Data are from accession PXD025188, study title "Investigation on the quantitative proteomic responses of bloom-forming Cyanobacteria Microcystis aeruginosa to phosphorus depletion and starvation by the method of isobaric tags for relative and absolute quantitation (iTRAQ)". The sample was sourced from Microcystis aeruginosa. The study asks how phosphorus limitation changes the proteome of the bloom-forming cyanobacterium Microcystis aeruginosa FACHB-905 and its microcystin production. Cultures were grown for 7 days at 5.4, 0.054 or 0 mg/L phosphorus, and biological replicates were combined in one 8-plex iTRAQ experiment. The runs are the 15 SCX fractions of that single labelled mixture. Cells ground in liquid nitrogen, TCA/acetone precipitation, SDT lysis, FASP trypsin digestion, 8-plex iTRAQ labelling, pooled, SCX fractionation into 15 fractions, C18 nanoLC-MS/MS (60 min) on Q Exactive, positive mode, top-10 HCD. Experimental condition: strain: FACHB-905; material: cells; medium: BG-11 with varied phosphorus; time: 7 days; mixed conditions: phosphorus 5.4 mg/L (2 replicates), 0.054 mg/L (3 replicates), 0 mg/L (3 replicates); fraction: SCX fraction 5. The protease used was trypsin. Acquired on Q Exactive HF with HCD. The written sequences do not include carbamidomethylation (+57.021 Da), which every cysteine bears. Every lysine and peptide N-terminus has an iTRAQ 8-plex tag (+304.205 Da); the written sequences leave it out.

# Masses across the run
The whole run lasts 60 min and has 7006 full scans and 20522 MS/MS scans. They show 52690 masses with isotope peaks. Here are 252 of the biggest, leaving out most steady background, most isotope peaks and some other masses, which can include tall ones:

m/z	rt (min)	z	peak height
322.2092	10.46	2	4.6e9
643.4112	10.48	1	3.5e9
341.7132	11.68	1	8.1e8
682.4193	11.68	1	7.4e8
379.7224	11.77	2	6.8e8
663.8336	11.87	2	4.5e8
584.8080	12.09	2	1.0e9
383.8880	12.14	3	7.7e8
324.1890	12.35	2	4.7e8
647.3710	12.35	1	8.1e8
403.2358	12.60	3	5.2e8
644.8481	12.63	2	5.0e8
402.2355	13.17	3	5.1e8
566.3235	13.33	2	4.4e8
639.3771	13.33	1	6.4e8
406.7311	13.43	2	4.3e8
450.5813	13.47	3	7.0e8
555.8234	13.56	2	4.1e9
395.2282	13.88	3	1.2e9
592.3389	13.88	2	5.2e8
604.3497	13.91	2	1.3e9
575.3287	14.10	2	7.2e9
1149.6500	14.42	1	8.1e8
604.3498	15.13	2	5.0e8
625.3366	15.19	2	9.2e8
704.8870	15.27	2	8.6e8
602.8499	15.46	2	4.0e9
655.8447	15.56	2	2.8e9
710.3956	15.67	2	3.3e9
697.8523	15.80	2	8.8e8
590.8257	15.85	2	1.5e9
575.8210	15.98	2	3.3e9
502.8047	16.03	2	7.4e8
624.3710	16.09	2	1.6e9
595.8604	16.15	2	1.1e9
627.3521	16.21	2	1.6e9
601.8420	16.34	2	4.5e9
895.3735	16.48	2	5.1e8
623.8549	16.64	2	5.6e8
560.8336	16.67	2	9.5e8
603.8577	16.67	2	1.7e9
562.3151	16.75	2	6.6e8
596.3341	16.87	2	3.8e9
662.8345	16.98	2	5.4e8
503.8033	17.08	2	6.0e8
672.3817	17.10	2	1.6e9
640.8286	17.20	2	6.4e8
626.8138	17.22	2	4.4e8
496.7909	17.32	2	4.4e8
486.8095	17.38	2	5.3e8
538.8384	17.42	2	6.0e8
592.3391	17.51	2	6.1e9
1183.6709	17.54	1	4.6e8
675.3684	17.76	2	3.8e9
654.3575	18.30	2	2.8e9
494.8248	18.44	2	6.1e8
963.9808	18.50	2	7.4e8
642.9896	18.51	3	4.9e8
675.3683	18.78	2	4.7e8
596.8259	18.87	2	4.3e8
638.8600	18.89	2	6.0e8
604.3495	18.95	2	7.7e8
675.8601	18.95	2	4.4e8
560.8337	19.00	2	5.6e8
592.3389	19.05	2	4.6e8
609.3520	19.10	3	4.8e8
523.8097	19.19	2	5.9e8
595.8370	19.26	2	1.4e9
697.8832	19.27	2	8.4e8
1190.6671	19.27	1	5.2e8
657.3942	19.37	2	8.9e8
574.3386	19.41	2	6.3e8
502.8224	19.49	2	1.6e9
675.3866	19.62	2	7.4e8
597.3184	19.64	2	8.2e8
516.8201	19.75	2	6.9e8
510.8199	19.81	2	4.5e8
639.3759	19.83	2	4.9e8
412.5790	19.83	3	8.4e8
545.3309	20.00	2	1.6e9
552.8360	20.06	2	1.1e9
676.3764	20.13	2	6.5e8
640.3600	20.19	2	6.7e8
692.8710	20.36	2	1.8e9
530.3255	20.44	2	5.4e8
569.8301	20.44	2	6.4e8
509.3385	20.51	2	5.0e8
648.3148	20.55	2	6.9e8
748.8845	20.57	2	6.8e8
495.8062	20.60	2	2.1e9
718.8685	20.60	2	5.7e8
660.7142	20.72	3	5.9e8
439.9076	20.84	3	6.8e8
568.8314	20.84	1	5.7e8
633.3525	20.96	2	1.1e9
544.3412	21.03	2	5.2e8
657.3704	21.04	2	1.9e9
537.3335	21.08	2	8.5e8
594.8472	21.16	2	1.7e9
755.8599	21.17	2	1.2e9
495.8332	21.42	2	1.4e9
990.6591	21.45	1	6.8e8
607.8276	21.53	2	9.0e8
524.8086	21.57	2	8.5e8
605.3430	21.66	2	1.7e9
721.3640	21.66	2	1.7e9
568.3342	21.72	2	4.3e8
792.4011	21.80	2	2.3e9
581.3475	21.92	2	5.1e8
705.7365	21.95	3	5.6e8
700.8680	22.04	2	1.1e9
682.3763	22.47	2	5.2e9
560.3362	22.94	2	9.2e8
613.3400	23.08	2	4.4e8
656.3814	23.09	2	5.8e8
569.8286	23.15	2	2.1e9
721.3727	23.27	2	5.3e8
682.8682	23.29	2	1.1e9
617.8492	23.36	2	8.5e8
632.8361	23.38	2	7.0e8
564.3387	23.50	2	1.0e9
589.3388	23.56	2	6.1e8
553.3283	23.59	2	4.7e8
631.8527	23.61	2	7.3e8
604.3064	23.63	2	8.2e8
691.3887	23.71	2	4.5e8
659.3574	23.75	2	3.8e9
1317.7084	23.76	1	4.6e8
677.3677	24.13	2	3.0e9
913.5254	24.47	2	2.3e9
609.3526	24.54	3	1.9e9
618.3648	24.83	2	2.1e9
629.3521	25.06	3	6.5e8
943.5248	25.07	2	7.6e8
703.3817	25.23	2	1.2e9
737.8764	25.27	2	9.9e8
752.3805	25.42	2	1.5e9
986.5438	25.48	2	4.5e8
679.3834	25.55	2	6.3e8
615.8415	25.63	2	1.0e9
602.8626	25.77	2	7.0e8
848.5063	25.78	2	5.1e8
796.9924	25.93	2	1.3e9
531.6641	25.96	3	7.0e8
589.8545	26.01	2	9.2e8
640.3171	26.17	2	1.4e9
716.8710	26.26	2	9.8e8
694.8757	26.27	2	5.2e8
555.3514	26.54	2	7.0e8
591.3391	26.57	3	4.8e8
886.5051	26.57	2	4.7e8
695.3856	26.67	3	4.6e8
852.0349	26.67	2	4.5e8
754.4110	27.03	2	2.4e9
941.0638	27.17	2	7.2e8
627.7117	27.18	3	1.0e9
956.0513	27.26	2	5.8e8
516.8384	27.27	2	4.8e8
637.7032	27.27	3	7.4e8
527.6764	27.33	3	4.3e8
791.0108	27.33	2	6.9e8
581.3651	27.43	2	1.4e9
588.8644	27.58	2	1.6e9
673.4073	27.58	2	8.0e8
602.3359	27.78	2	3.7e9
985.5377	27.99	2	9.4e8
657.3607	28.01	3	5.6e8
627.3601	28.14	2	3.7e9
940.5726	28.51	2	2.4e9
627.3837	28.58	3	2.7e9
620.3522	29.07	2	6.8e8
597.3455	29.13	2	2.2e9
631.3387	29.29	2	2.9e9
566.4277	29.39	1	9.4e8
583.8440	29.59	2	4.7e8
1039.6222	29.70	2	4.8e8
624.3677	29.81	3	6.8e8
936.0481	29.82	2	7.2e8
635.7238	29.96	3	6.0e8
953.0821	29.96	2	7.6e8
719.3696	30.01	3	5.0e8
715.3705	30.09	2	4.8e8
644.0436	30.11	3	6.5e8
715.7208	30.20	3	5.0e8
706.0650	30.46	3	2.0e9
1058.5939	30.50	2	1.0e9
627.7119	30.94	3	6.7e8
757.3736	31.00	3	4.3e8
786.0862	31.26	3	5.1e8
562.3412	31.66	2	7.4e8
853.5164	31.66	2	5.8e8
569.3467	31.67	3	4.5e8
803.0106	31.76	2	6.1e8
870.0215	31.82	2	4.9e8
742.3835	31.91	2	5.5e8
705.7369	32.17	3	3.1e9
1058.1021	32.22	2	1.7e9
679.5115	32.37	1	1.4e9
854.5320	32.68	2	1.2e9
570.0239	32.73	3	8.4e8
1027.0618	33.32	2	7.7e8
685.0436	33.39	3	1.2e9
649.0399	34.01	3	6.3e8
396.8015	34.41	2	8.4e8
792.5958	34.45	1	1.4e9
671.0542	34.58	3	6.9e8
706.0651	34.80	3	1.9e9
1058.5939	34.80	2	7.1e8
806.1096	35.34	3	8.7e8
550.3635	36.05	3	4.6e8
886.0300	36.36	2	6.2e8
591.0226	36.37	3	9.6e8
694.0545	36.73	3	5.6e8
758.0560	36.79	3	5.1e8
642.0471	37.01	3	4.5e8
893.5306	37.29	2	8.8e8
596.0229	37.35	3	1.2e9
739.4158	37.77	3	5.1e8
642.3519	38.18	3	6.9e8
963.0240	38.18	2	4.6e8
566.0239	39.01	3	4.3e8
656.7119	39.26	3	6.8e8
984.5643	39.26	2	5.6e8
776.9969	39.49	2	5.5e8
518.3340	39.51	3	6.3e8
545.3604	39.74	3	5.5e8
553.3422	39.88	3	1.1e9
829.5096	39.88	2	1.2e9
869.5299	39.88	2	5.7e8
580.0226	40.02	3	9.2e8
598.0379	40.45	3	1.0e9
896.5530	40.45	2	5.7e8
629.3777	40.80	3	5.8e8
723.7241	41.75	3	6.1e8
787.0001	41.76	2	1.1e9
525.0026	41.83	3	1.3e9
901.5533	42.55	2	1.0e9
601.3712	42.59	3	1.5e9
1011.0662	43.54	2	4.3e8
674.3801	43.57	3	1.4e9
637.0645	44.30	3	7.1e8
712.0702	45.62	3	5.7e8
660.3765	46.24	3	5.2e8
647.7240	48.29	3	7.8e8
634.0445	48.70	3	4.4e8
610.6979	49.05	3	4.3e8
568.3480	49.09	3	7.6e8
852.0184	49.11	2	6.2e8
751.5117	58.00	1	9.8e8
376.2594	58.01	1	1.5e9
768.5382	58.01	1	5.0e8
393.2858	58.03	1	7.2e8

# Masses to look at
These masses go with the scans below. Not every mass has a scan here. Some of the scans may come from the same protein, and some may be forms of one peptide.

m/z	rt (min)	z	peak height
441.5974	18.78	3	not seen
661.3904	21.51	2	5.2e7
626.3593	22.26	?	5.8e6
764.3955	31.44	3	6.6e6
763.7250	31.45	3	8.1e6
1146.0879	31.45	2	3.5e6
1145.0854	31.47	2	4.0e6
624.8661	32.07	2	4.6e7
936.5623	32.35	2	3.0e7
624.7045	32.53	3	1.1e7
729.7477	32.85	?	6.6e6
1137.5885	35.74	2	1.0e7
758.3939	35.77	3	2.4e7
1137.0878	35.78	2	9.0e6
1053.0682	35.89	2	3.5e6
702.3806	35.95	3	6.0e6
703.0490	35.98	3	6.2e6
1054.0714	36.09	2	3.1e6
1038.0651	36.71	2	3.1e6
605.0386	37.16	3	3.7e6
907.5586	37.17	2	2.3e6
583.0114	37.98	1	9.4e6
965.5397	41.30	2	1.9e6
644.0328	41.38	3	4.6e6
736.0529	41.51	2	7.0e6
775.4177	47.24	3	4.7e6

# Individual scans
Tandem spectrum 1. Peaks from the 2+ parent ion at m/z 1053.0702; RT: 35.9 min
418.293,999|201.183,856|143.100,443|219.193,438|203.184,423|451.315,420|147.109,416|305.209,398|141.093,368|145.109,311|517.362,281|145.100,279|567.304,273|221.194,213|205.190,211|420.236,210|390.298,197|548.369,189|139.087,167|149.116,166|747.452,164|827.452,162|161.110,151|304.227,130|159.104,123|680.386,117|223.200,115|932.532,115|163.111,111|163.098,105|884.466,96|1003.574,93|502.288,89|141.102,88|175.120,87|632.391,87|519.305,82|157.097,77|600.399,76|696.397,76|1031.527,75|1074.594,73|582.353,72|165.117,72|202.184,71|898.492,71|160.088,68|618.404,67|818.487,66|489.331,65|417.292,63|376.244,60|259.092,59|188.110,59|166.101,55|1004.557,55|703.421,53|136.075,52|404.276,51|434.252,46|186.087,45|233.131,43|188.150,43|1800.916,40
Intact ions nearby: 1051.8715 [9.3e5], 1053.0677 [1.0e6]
Marked peaks: [(451.32, "y1"), (582.35, "y2"), (696.40, "y3"), (884.47, "y5"), (1031.53, "y6"), (418.29, "b1"), (517.36, "b2"), (618.40, "b3"), (747.45, "b4"), (818.49, "b5"), (932.53, "b6"), (1003.57, "b7"), (1074.59, "b8"), (600.40, "b3-H2O"), (390.30, "a1"), (305.21, "intact tag")]
Likeliest peptide: IVTEANAAFGMNMK
P(correct): 0.99

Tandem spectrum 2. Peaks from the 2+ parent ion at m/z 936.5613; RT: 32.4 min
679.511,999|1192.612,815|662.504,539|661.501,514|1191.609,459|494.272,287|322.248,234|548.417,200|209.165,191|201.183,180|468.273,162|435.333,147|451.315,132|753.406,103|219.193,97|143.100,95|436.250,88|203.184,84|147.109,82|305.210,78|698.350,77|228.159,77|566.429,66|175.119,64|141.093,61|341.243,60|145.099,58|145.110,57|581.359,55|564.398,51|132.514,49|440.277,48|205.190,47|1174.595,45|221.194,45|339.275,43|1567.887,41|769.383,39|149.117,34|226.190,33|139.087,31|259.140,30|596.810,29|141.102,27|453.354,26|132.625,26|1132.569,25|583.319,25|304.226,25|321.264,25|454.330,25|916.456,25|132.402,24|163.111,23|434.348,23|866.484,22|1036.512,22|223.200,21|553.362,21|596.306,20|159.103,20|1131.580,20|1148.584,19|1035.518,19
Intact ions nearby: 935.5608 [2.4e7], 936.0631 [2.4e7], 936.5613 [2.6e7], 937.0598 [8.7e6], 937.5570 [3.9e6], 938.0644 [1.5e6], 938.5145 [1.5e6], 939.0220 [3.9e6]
Marked peaks: [(451.32, "y1"), (564.40, "y2"), (468.27, "b1"), (581.36, "b2"), (753.41, "b4"), (866.48, "b5"), (440.28, "a1"), (553.36, "a2"), (305.21, "intact tag")]
Likeliest peptide: YLGDLSGGQILK
P(correct): 0.90

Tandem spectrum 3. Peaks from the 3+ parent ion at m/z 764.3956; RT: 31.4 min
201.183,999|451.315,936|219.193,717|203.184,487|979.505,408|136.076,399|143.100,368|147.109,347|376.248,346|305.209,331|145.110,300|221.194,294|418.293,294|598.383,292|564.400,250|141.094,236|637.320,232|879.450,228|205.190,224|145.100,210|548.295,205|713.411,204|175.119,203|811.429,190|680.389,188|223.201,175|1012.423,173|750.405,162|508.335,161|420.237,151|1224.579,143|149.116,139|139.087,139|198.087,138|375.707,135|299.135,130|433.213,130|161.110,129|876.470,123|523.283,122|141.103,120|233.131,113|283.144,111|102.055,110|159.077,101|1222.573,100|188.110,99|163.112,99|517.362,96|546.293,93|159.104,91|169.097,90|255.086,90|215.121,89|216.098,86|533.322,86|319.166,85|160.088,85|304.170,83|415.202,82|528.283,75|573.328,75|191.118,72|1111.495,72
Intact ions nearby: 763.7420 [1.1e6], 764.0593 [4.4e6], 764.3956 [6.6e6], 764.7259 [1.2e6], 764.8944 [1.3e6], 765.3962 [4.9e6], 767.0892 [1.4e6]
Marked peaks: [(451.32, "y1"), (598.38, "y2"), (713.41, "y3"), (876.47, "y4"), (376.25, "b1"), (523.28, "b2"), (637.32, "b3"), (750.41, "b4"), (879.45, "b5"), (573.33, "b3-CH4SO"), (198.09, "int. TGG-H2O"), (216.10, "int. TGG"), (102.06, "imm E"), (136.08, "imm Y"), (305.21, "intact tag")]
Likeliest peptide: AM[Oxidation]NLETGGTAFYDFK with an M+2 precursor
P(correct): 0.99

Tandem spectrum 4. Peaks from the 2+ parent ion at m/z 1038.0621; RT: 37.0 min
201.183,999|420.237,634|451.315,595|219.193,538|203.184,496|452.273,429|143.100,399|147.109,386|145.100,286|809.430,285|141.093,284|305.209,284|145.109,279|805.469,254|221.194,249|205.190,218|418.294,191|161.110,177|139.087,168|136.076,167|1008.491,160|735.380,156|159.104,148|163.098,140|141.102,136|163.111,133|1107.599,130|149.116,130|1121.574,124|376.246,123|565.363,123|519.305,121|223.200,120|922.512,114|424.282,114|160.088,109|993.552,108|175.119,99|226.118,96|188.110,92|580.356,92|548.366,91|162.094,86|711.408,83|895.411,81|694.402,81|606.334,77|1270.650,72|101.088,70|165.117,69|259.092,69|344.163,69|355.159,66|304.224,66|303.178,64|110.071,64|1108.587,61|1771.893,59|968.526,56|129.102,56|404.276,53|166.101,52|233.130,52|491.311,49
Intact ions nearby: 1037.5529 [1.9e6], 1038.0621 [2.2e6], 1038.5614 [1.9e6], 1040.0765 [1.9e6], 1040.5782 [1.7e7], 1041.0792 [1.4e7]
Marked peaks: [(451.32, "y1"), (580.36, "y2"), (805.47, "y4"), (968.53, "y5"), (452.27, "b1"), (565.36, "b2"), (694.40, "b3"), (809.43, "b4"), (922.51, "b5"), (993.55, "b6"), (1107.60, "b7"), (1270.65, "b8"), (424.28, "a1"), (355.16, "int. PQE"), (136.08, "imm Y"), (305.21, "intact tag")]
Likeliest peptide: FIEDLANYPQEK
P(correct): 0.99

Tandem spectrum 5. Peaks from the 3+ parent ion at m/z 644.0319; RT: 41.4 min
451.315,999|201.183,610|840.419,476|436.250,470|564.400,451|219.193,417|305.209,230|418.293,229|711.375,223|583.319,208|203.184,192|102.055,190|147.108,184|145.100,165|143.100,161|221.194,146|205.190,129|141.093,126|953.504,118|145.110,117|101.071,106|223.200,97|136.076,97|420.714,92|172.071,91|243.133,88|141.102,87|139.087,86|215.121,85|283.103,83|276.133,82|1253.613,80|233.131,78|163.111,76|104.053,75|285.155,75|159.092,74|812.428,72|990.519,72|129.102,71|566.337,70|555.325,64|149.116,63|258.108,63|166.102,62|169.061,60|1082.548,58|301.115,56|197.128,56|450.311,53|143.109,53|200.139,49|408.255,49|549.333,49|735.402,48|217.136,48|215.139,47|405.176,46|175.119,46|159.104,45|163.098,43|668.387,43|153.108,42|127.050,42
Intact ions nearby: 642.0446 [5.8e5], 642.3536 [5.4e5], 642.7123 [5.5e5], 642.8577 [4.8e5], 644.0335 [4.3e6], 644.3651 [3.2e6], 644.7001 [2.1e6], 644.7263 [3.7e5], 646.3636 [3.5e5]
Marked peaks: [(451.32, "y1"), (564.40, "y2"), (436.25, "b1"), (583.32, "b2"), (711.38, "b3"), (840.42, "b4"), (953.50, "b5"), (1082.55, "b6"), (1253.61, "b8"), (408.26, "a1"), (555.33, "a2"), (812.43, "a4"), (283.10, "int. EGN-H2O"), (285.16, "int. GNL"), (301.12, "int. EGN"), (405.18, "int. FQE"), (101.07, "imm Q"), (102.06, "imm E"), (104.05, "imm M"), (305.21, "intact tag")]
Likeliest peptide: MFQELEGNLIK
P(correct): 0.99

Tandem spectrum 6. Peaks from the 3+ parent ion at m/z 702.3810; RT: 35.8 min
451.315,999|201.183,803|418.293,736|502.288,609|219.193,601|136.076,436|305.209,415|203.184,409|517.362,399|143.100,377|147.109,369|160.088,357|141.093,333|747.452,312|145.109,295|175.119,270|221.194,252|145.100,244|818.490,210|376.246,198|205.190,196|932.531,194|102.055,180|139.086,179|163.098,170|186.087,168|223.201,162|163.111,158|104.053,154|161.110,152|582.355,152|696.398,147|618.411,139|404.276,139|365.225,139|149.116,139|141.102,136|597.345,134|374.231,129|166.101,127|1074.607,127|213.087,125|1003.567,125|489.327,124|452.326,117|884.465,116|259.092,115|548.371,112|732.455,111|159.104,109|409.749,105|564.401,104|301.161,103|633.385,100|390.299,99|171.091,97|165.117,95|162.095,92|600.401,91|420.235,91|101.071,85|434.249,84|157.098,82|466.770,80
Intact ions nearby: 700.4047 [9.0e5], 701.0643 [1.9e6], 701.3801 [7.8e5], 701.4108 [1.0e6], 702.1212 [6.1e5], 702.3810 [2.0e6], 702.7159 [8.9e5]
The same neutral mass as scan 1, at another charge and at about the same time. Shared peaks include that scan's b5, b6, b7, b8, y1, y2, y3 and y5.
Marked peaks: [(451.32, "y1"), (582.36, "y2"), (696.40, "y3"), (884.47, "y5"), (418.29, "b1"), (517.36, "b2"), (618.41, "b3"), (747.45, "b4"), (818.49, "b5"), (932.53, "b6"), (1003.57, "b7"), (1074.61, "b8"), (600.40, "b3-H2O"), (390.30, "a1"), (102.06, "imm E"), (104.05, "imm M"), (305.21, "intact tag")]
Likeliest peptide: IVTEANAAFGMNMK
P(correct): 0.99

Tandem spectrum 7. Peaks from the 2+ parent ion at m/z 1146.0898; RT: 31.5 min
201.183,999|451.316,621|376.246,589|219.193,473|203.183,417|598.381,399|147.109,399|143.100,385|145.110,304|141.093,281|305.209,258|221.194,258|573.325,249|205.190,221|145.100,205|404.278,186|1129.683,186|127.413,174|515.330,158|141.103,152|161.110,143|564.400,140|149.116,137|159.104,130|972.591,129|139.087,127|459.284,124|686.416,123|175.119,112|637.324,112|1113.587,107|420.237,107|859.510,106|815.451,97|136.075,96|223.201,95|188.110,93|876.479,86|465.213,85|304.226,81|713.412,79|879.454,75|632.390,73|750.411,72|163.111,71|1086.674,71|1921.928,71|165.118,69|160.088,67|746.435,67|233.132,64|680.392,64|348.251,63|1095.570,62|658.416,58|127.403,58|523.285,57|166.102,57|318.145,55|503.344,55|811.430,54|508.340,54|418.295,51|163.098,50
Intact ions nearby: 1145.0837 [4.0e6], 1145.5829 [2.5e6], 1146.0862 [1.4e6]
Marked peaks: [(451.32, "y1"), (598.38, "y2"), (713.41, "y3"), (876.48, "y4"), (376.25, "b1"), (523.29, "b2"), (637.32, "b3"), (750.41, "b4"), (879.45, "b5"), (459.28, "b2-CH4SO"), (573.33, "b3-CH4SO"), (686.42, "b4-CH4SO"), (815.45, "b5-CH4SO"), (348.25, "a1"), (136.08, "imm Y")]
Likeliest peptide: AM[Oxidation]NLETGGTAFYDFK with an M+2 precursor
P(correct): 0.99

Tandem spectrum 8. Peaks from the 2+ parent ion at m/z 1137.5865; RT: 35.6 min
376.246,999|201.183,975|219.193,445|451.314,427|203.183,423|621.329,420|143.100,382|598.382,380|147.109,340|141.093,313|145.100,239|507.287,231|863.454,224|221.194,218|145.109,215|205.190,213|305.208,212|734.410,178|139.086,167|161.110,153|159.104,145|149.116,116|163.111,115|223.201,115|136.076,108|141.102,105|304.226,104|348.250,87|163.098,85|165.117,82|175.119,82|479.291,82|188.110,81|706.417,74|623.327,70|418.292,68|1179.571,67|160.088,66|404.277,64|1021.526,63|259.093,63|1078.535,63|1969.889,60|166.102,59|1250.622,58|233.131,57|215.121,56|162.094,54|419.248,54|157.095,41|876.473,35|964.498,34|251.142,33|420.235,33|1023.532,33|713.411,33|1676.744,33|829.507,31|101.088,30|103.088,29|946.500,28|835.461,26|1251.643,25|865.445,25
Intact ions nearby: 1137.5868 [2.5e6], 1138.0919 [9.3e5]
Marked peaks: [(451.31, "y1"), (598.38, "y2"), (713.41, "y3"), (876.47, "y4"), (1023.53, "y5"), (376.25, "b1"), (507.29, "b2"), (621.33, "b3"), (734.41, "b4"), (863.45, "b5"), (964.50, "b6"), (1021.53, "b7"), (1078.54, "b8"), (1250.62, "b10"), (946.50, "b6-H2O"), (348.25, "a1"), (479.29, "a2"), (706.42, "a4"), (835.46, "a5"), (136.08, "imm Y"), (305.21, "intact tag")]
Likeliest peptide: AMNLETGGTAFYDFK with an M+1 precursor
P(correct): 0.99

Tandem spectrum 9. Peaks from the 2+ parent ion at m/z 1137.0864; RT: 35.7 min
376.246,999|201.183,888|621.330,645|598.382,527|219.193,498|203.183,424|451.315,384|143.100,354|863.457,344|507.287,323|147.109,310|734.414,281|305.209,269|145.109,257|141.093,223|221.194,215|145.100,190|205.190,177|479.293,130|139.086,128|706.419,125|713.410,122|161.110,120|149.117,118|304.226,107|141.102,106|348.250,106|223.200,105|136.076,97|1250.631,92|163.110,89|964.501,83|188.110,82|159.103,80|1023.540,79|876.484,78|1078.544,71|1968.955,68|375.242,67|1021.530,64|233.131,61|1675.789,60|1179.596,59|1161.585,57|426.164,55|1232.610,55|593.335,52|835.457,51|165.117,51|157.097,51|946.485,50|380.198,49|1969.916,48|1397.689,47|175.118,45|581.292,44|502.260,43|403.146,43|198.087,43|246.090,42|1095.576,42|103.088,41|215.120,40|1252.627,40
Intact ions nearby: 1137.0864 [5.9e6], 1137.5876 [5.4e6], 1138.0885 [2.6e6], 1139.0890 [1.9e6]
Marked peaks: [(451.32, "y1"), (598.38, "y2"), (713.41, "y3"), (1023.54, "y5"), (376.25, "b1"), (507.29, "b2"), (621.33, "b3"), (734.41, "b4"), (863.46, "b5"), (964.50, "b6"), (1021.53, "b7"), (1078.54, "b8"), (1179.60, "b9"), (1250.63, "b10"), (1397.69, "b11"), (1675.79, "b13"), (946.49, "b6-H2O"), (1161.59, "b9-H2O"), (1232.61, "b10-H2O"), (348.25, "a1"), (479.29, "a2"), (593.34, "a3"), (706.42, "a4"), (835.46, "a5"), (246.09, "int. MN"), (426.16, "int. FYD"), (136.08, "imm Y"), (305.21, "intact tag")]
Likeliest peptide: AMNLETGGTAFYDFK
P(correct): 0.99

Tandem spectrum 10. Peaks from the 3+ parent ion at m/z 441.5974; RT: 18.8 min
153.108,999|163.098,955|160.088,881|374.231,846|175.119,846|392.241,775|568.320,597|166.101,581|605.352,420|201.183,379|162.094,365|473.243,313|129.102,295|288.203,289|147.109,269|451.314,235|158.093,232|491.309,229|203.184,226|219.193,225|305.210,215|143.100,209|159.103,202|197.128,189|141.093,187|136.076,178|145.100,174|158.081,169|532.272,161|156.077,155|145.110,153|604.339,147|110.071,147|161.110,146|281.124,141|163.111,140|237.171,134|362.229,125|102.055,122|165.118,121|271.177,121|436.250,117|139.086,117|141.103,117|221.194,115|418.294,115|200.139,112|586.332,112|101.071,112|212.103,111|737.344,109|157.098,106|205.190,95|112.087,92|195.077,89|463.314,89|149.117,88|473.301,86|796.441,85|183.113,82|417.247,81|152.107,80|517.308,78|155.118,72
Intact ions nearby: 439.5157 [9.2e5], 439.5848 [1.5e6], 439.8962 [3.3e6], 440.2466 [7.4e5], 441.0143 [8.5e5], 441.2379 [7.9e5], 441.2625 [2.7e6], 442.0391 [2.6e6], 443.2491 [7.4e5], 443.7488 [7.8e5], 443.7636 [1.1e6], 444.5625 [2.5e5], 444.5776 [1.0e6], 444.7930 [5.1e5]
Marked peaks: [(175.12, "y1"), (288.20, "y2"), (517.31, "y4"), (604.34, "y5"), (392.24, "b1"), (491.31, "b2"), (605.35, "b3"), (158.09, "y1-NH3"), (271.18, "y2-NH3"), (586.33, "y5-H2O"), (473.30, "b2-H2O"), (463.31, "a2"), (101.07, "imm Q"), (112.09, "imm R-NH3"), (305.21, "intact tag")]
Likeliest peptide: SVNLSTQLR with an M+1 precursor
P(correct): 0.99

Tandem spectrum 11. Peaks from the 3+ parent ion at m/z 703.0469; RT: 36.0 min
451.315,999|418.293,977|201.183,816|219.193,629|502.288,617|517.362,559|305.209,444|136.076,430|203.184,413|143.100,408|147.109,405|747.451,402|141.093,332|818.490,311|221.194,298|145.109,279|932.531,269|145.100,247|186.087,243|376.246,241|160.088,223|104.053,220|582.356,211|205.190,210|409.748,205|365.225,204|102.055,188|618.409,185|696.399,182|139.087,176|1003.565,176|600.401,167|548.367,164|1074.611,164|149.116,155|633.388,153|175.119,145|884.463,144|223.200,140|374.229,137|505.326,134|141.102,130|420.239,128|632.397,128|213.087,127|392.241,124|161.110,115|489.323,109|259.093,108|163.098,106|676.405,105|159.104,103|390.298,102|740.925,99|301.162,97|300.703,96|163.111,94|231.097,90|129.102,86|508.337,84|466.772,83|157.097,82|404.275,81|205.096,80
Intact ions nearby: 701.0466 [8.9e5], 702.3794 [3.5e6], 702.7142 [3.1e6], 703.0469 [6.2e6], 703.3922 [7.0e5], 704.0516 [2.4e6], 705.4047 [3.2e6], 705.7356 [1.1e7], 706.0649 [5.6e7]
Marked peaks: [(451.32, "y1"), (582.36, "y2"), (696.40, "y3"), (884.46, "y5"), (418.29, "b1"), (517.36, "b2"), (618.41, "b3"), (747.45, "b4"), (818.49, "b5"), (932.53, "b6"), (1003.57, "b7"), (1074.61, "b8"), (600.40, "b3-H2O"), (390.30, "a1"), (102.06, "imm E"), (104.05, "imm M"), (305.21, "intact tag")]
Likeliest peptide: IVTEANAAFGMNMK with an M+2 precursor
P(correct): 0.99

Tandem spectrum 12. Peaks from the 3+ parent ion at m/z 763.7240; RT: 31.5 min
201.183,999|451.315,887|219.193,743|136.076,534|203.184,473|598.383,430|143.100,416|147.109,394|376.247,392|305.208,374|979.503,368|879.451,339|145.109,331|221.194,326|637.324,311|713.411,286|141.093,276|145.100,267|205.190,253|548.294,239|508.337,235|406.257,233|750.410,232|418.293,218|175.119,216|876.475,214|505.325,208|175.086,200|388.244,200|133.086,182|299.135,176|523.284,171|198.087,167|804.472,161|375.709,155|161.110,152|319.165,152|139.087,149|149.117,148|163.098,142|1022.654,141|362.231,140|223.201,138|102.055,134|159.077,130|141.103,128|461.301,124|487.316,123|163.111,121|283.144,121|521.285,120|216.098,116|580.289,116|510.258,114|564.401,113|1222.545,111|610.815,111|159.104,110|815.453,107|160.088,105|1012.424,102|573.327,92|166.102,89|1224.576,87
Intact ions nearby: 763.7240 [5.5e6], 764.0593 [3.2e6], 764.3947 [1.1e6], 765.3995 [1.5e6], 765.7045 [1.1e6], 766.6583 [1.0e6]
Relative to scan 9, the neutral mass is about 15.99 Da heavier. The peaks in common include that scan's b1, y1, y2 and y3. Moved by the same mass: that scan's b2 to 523.28, b3 to 637.32, b4 to 750.41, b5 to 879.45.
Marked peaks: [(451.32, "y1"), (598.38, "y2"), (713.41, "y3"), (876.48, "y4"), (376.25, "b1"), (523.28, "b2"), (637.32, "b3"), (750.41, "b4"), (879.45, "b5"), (573.33, "b3-CH4SO"), (815.45, "b5-CH4SO"), (198.09, "int. TGG-H2O"), (216.10, "int. TGG"), (102.06, "imm E"), (136.08, "imm Y"), (305.21, "intact tag")]
Likeliest peptide: AM[Oxidation]NLETGGTAFYDFK
P(correct): 0.99

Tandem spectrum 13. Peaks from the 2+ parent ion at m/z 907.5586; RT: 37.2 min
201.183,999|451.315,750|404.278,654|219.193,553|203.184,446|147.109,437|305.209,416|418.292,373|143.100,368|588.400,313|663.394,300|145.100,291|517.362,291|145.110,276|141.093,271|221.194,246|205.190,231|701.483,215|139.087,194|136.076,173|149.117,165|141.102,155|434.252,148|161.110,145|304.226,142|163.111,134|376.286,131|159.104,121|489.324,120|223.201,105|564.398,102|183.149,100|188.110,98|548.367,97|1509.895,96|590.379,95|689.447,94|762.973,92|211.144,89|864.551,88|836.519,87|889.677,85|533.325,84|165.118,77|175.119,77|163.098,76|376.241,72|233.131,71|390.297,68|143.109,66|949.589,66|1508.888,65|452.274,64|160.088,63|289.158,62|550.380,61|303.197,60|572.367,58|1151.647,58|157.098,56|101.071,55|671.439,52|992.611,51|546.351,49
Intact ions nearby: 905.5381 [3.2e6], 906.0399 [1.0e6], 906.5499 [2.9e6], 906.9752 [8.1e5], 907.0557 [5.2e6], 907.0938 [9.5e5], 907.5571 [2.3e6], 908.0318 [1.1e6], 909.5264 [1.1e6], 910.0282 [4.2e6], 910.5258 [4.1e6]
Marked peaks: [(451.32, "y1"), (564.40, "y2"), (404.28, "b1"), (517.36, "b2"), (588.40, "b3"), (701.48, "b4"), (864.55, "b5"), (992.61, "b6"), (376.29, "a1"), (101.07, "imm Q"), (136.08, "imm Y"), (305.21, "intact tag")]
Likeliest peptide: VLALYQQELK with an M+1 precursor
P(correct): 0.99

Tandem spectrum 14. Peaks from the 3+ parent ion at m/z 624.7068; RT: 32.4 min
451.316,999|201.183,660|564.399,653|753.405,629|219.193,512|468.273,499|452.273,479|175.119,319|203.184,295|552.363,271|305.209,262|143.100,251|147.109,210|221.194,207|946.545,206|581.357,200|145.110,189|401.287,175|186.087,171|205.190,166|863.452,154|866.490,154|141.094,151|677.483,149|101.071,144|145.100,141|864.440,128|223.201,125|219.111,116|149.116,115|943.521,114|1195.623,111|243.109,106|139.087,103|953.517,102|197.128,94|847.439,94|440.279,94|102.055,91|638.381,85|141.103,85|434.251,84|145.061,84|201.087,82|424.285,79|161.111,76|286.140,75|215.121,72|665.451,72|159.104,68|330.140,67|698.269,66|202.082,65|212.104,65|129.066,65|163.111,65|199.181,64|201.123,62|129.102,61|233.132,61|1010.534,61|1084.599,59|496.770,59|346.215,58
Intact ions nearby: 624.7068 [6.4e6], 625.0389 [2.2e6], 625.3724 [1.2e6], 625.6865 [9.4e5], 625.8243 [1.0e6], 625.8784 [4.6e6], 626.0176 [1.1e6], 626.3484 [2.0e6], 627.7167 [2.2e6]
Same neutral mass as scan 2, at another charge and at about the same time. Recurring here: that scan's b1, b2, b4, b5, y1 and y2.
Marked peaks: [(451.32, "y1"), (564.40, "y2"), (677.48, "y3"), (468.27, "b1"), (581.36, "b2"), (638.38, "b3"), (753.41, "b4"), (866.49, "b5"), (953.52, "b6"), (1010.53, "b7"), (1195.62, "b9"), (440.28, "a1"), (202.08, "int. SGG"), (243.11, "int. GGQ"), (286.14, "int. LGD"), (330.14, "int. SGGQ"), (101.07, "imm Q"), (305.21, "intact tag")]
Likeliest peptide: YLGDLSGGQILK
P(correct): 0.99

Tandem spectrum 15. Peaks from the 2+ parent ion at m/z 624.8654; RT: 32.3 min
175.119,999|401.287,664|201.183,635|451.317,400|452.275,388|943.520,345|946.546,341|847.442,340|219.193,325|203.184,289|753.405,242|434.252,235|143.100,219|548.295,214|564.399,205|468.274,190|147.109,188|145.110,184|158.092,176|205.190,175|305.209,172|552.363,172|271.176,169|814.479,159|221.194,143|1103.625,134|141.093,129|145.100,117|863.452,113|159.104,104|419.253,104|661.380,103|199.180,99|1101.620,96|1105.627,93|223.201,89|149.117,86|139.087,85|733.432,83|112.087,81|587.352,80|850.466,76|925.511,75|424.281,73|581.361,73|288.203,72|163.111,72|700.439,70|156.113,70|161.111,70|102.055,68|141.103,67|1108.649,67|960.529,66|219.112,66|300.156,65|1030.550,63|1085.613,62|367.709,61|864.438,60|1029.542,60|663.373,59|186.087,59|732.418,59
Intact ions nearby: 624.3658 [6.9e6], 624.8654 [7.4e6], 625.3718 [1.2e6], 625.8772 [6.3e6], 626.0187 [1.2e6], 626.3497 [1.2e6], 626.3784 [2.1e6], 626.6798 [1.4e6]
Marked peaks: [(175.12, "y1"), (288.20, "y2"), (401.29, "y3"), (587.35, "y5"), (700.44, "y6"), (814.48, "y7"), (434.25, "b1"), (548.30, "b2"), (661.38, "b3"), (732.42, "b4"), (847.44, "b5"), (960.53, "b6"), (158.09, "y1-NH3"), (271.18, "y2-NH3"), (300.16, "int. LAD"), (102.06, "imm E"), (112.09, "imm R-NH3")]
Likeliest peptide: ENLADLLR with an M+1 precursor
P(correct): 0.99

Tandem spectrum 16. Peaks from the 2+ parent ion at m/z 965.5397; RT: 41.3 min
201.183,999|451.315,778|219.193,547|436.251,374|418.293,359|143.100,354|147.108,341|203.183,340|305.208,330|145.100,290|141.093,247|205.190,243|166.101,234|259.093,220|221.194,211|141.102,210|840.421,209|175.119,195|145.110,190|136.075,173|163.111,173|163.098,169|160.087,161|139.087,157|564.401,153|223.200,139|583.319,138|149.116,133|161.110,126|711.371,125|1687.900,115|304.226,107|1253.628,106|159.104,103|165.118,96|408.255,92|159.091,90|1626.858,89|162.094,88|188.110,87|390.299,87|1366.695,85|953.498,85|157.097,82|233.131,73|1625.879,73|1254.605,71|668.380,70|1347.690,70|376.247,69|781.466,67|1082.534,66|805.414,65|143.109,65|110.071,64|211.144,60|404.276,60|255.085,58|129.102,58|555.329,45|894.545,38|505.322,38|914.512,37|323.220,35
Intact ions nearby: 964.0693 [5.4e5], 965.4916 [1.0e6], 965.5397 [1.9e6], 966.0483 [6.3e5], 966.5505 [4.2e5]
Same neutral mass as scan 5, at another charge and at about the same time. The peaks in common include that scan's b2, b3, b4, b5, b6, b8, y1 and y2.
Marked peaks: [(451.32, "y1"), (564.40, "y2"), (436.25, "b1"), (583.32, "b2"), (711.37, "b3"), (840.42, "b4"), (953.50, "b5"), (1082.53, "b6"), (1253.63, "b8"), (1366.70, "b9"), (408.26, "a1"), (555.33, "a2"), (305.21, "intact tag")]
Likeliest peptide: MFQELEGNLIK
P(correct): 0.90

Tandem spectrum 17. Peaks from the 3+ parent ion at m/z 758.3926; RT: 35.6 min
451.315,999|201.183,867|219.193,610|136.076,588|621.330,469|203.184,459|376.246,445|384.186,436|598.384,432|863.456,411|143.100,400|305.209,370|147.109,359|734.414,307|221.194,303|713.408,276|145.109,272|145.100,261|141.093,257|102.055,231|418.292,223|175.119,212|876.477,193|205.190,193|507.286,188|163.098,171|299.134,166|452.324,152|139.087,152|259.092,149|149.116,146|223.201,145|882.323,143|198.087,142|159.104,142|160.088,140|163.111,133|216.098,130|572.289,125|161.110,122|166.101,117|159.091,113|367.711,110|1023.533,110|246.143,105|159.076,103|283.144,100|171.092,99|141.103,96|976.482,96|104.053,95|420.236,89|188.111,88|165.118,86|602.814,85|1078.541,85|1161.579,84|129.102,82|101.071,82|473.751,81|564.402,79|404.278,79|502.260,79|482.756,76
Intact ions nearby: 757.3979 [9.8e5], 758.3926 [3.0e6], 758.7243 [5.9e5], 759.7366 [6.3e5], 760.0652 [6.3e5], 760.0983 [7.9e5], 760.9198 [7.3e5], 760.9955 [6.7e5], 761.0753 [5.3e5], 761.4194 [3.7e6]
Same neutral mass as scan 9, at another charge and at about the same time. Recurring here: that scan's b3, b4, b5, b8, y1, y2, y3 and y5.
Marked peaks: [(451.32, "y1"), (598.38, "y2"), (713.41, "y3"), (876.48, "y4"), (1023.53, "y5"), (376.25, "b1"), (507.29, "b2"), (621.33, "b3"), (734.41, "b4"), (863.46, "b5"), (1078.54, "b8"), (1161.58, "b9-H2O"), (198.09, "int. TGG-H2O"), (216.10, "int. TGG"), (102.06, "imm E"), (104.05, "imm M"), (136.08, "imm Y"), (305.21, "intact tag")]
Likeliest peptide: AMNLETGGTAFYDFK
P(correct): 0.99

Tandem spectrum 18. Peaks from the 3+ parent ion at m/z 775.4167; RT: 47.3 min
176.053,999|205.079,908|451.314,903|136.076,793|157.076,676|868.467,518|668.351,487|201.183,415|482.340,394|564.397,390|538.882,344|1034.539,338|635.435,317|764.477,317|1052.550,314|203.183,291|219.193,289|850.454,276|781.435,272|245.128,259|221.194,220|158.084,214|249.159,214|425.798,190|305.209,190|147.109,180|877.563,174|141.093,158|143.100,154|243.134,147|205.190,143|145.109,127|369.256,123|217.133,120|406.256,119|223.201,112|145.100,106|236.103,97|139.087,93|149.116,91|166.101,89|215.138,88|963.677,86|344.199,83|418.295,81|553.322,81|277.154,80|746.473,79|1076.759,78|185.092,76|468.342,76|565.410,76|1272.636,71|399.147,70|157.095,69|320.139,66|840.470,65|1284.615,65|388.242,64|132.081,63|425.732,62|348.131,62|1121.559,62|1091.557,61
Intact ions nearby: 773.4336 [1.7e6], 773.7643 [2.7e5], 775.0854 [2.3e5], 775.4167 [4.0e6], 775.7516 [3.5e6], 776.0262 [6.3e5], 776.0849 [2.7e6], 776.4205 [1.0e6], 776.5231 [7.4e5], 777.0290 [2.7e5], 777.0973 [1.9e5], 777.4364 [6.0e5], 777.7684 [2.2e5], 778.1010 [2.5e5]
Marked peaks: no assignments
Likeliest peptide: unknown

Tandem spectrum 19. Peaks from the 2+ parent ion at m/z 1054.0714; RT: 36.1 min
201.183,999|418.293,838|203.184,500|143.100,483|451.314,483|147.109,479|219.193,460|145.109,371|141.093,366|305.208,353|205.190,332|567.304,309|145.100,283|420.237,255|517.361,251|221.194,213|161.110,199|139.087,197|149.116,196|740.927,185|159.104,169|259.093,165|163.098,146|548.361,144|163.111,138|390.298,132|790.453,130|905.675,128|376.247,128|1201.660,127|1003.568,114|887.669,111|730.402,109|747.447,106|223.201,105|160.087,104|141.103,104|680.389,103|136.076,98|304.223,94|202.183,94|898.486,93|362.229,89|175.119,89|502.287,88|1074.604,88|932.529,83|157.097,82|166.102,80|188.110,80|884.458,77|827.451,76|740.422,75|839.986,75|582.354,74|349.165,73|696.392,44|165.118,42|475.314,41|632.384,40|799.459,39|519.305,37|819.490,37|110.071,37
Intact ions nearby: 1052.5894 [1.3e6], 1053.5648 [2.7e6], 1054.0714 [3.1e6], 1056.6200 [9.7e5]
Marked peaks: [(451.31, "y1"), (582.35, "y2"), (696.39, "y3"), (884.46, "y5"), (418.29, "b1"), (517.36, "b2"), (747.45, "b4"), (932.53, "b6"), (1003.57, "b7"), (1074.60, "b8"), (390.30, "a1"), (305.21, "intact tag")]
Likeliest peptide: IVTEANAAFGMNMK with an M+2 precursor
P(correct): 0.99

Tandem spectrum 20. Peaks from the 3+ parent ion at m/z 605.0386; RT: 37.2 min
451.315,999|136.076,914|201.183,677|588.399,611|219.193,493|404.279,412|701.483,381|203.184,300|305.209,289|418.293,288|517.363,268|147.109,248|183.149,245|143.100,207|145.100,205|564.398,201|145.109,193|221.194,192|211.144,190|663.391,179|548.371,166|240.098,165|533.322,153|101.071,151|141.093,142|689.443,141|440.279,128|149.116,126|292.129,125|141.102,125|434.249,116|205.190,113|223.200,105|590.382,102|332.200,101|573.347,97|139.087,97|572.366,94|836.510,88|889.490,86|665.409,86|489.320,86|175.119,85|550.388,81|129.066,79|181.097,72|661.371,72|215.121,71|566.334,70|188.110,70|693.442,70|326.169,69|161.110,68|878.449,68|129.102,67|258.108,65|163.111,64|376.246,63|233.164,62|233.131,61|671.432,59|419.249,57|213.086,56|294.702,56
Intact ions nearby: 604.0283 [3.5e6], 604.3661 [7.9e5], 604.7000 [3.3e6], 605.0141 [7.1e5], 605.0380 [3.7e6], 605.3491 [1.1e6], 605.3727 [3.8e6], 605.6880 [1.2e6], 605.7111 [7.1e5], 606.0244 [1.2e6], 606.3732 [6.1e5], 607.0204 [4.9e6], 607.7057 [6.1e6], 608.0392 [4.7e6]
Marked peaks: [(451.32, "y1"), (564.40, "y2"), (693.44, "y3"), (404.28, "b1"), (517.36, "b2"), (588.40, "b3"), (701.48, "b4"), (101.07, "imm Q"), (136.08, "imm Y"), (305.21, "intact tag")]
Likeliest peptide: VLALYQQELK
P(correct): 0.99

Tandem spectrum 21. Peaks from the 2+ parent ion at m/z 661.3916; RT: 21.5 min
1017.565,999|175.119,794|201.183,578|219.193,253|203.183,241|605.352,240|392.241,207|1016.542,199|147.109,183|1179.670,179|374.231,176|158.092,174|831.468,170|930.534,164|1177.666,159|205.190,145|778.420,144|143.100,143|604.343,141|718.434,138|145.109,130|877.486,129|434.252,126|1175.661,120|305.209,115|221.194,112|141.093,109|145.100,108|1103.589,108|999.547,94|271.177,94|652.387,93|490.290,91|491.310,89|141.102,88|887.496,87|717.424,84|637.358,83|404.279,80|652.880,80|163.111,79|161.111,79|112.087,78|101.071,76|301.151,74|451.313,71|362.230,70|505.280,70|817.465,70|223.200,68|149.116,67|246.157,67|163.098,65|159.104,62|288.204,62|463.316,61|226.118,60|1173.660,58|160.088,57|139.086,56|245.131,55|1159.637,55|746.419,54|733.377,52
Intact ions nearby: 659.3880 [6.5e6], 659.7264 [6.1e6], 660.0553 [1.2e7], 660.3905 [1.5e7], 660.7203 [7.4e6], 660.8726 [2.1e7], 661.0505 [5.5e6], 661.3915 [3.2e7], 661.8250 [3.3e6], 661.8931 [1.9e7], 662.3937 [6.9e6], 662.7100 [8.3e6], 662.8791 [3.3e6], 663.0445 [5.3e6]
Marked peaks: [(175.12, "y1"), (288.20, "y2"), (604.34, "y5"), (717.42, "y6"), (831.47, "y7"), (930.53, "y8"), (392.24, "b1"), (491.31, "b2"), (605.35, "b3"), (718.43, "b4"), (158.09, "y1-NH3"), (271.18, "y2-NH3"), (1017.57, "b7-NH3"), (463.32, "a2"), (652.39, "parent-H2O(2+)"), (652.88, "parent-NH3(2+)"), (101.07, "imm Q"), (112.09, "imm R-NH3"), (305.21, "intact tag")]
Likeliest peptide: SVNLSTQLR
P(correct): 0.99

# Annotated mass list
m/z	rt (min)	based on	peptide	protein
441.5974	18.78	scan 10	SVNLSTQLR with an M+1 precursor	ho1
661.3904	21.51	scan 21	SVNLSTQLR	ho1
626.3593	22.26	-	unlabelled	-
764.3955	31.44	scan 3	AM[Oxidation]NLETGGTAFYDFK with an M+2 precursor	ho1
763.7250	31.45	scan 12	AM[Oxidation]NLETGGTAFYDFK	ho1
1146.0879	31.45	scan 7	AM[Oxidation]NLETGGTAFYDFK with an M+2 precursor	ho1
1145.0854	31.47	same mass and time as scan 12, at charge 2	AM[Oxidation]NLETGGTAFYDFK	ho1
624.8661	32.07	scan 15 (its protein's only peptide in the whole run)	ENLADLLR with an M+1 precursor	lysA (rests on one peptide)
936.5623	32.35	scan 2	YLGDLSGGQILK	ho1
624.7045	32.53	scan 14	YLGDLSGGQILK	ho1
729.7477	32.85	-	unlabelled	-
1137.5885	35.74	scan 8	AMNLETGGTAFYDFK with an M+1 precursor	ho1
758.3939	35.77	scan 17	AMNLETGGTAFYDFK	ho1
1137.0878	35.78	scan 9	AMNLETGGTAFYDFK	ho1
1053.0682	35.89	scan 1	IVTEANAAFGMNMK	ho1
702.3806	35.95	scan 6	IVTEANAAFGMNMK	ho1
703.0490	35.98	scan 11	IVTEANAAFGMNMK with an M+2 precursor	ho1
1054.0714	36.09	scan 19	IVTEANAAFGMNMK with an M+2 precursor	ho1
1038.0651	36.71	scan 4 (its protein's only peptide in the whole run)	FIEDLANYPQEK	Esterase (B0JUX6) (rests on one peptide)
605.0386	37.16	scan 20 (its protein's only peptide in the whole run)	VLALYQQELK	Long-chain-fatty-acid CoA ligase (B0JIZ9) (rests on one peptide)
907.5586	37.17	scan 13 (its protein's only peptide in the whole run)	VLALYQQELK with an M+1 precursor	Long-chain-fatty-acid CoA ligase (B0JIZ9) (rests on one peptide)
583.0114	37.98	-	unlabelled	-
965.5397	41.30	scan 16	MFQELEGNLIK	ho1
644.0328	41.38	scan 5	MFQELEGNLIK	ho1
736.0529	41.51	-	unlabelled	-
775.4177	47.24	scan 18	unlabelled	-

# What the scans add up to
- Scans 1, 2, 3, 5, 6, 7, 8, 9, 10, 11, 12, 14, 16, 17, 19 and 21: 5 peptides of heme oxygenase (biliverdin-producing) (ho1, B0JUC7). These scans cover residues 2-10, 128-139, 145-159 and 188-212 of its 239 residues.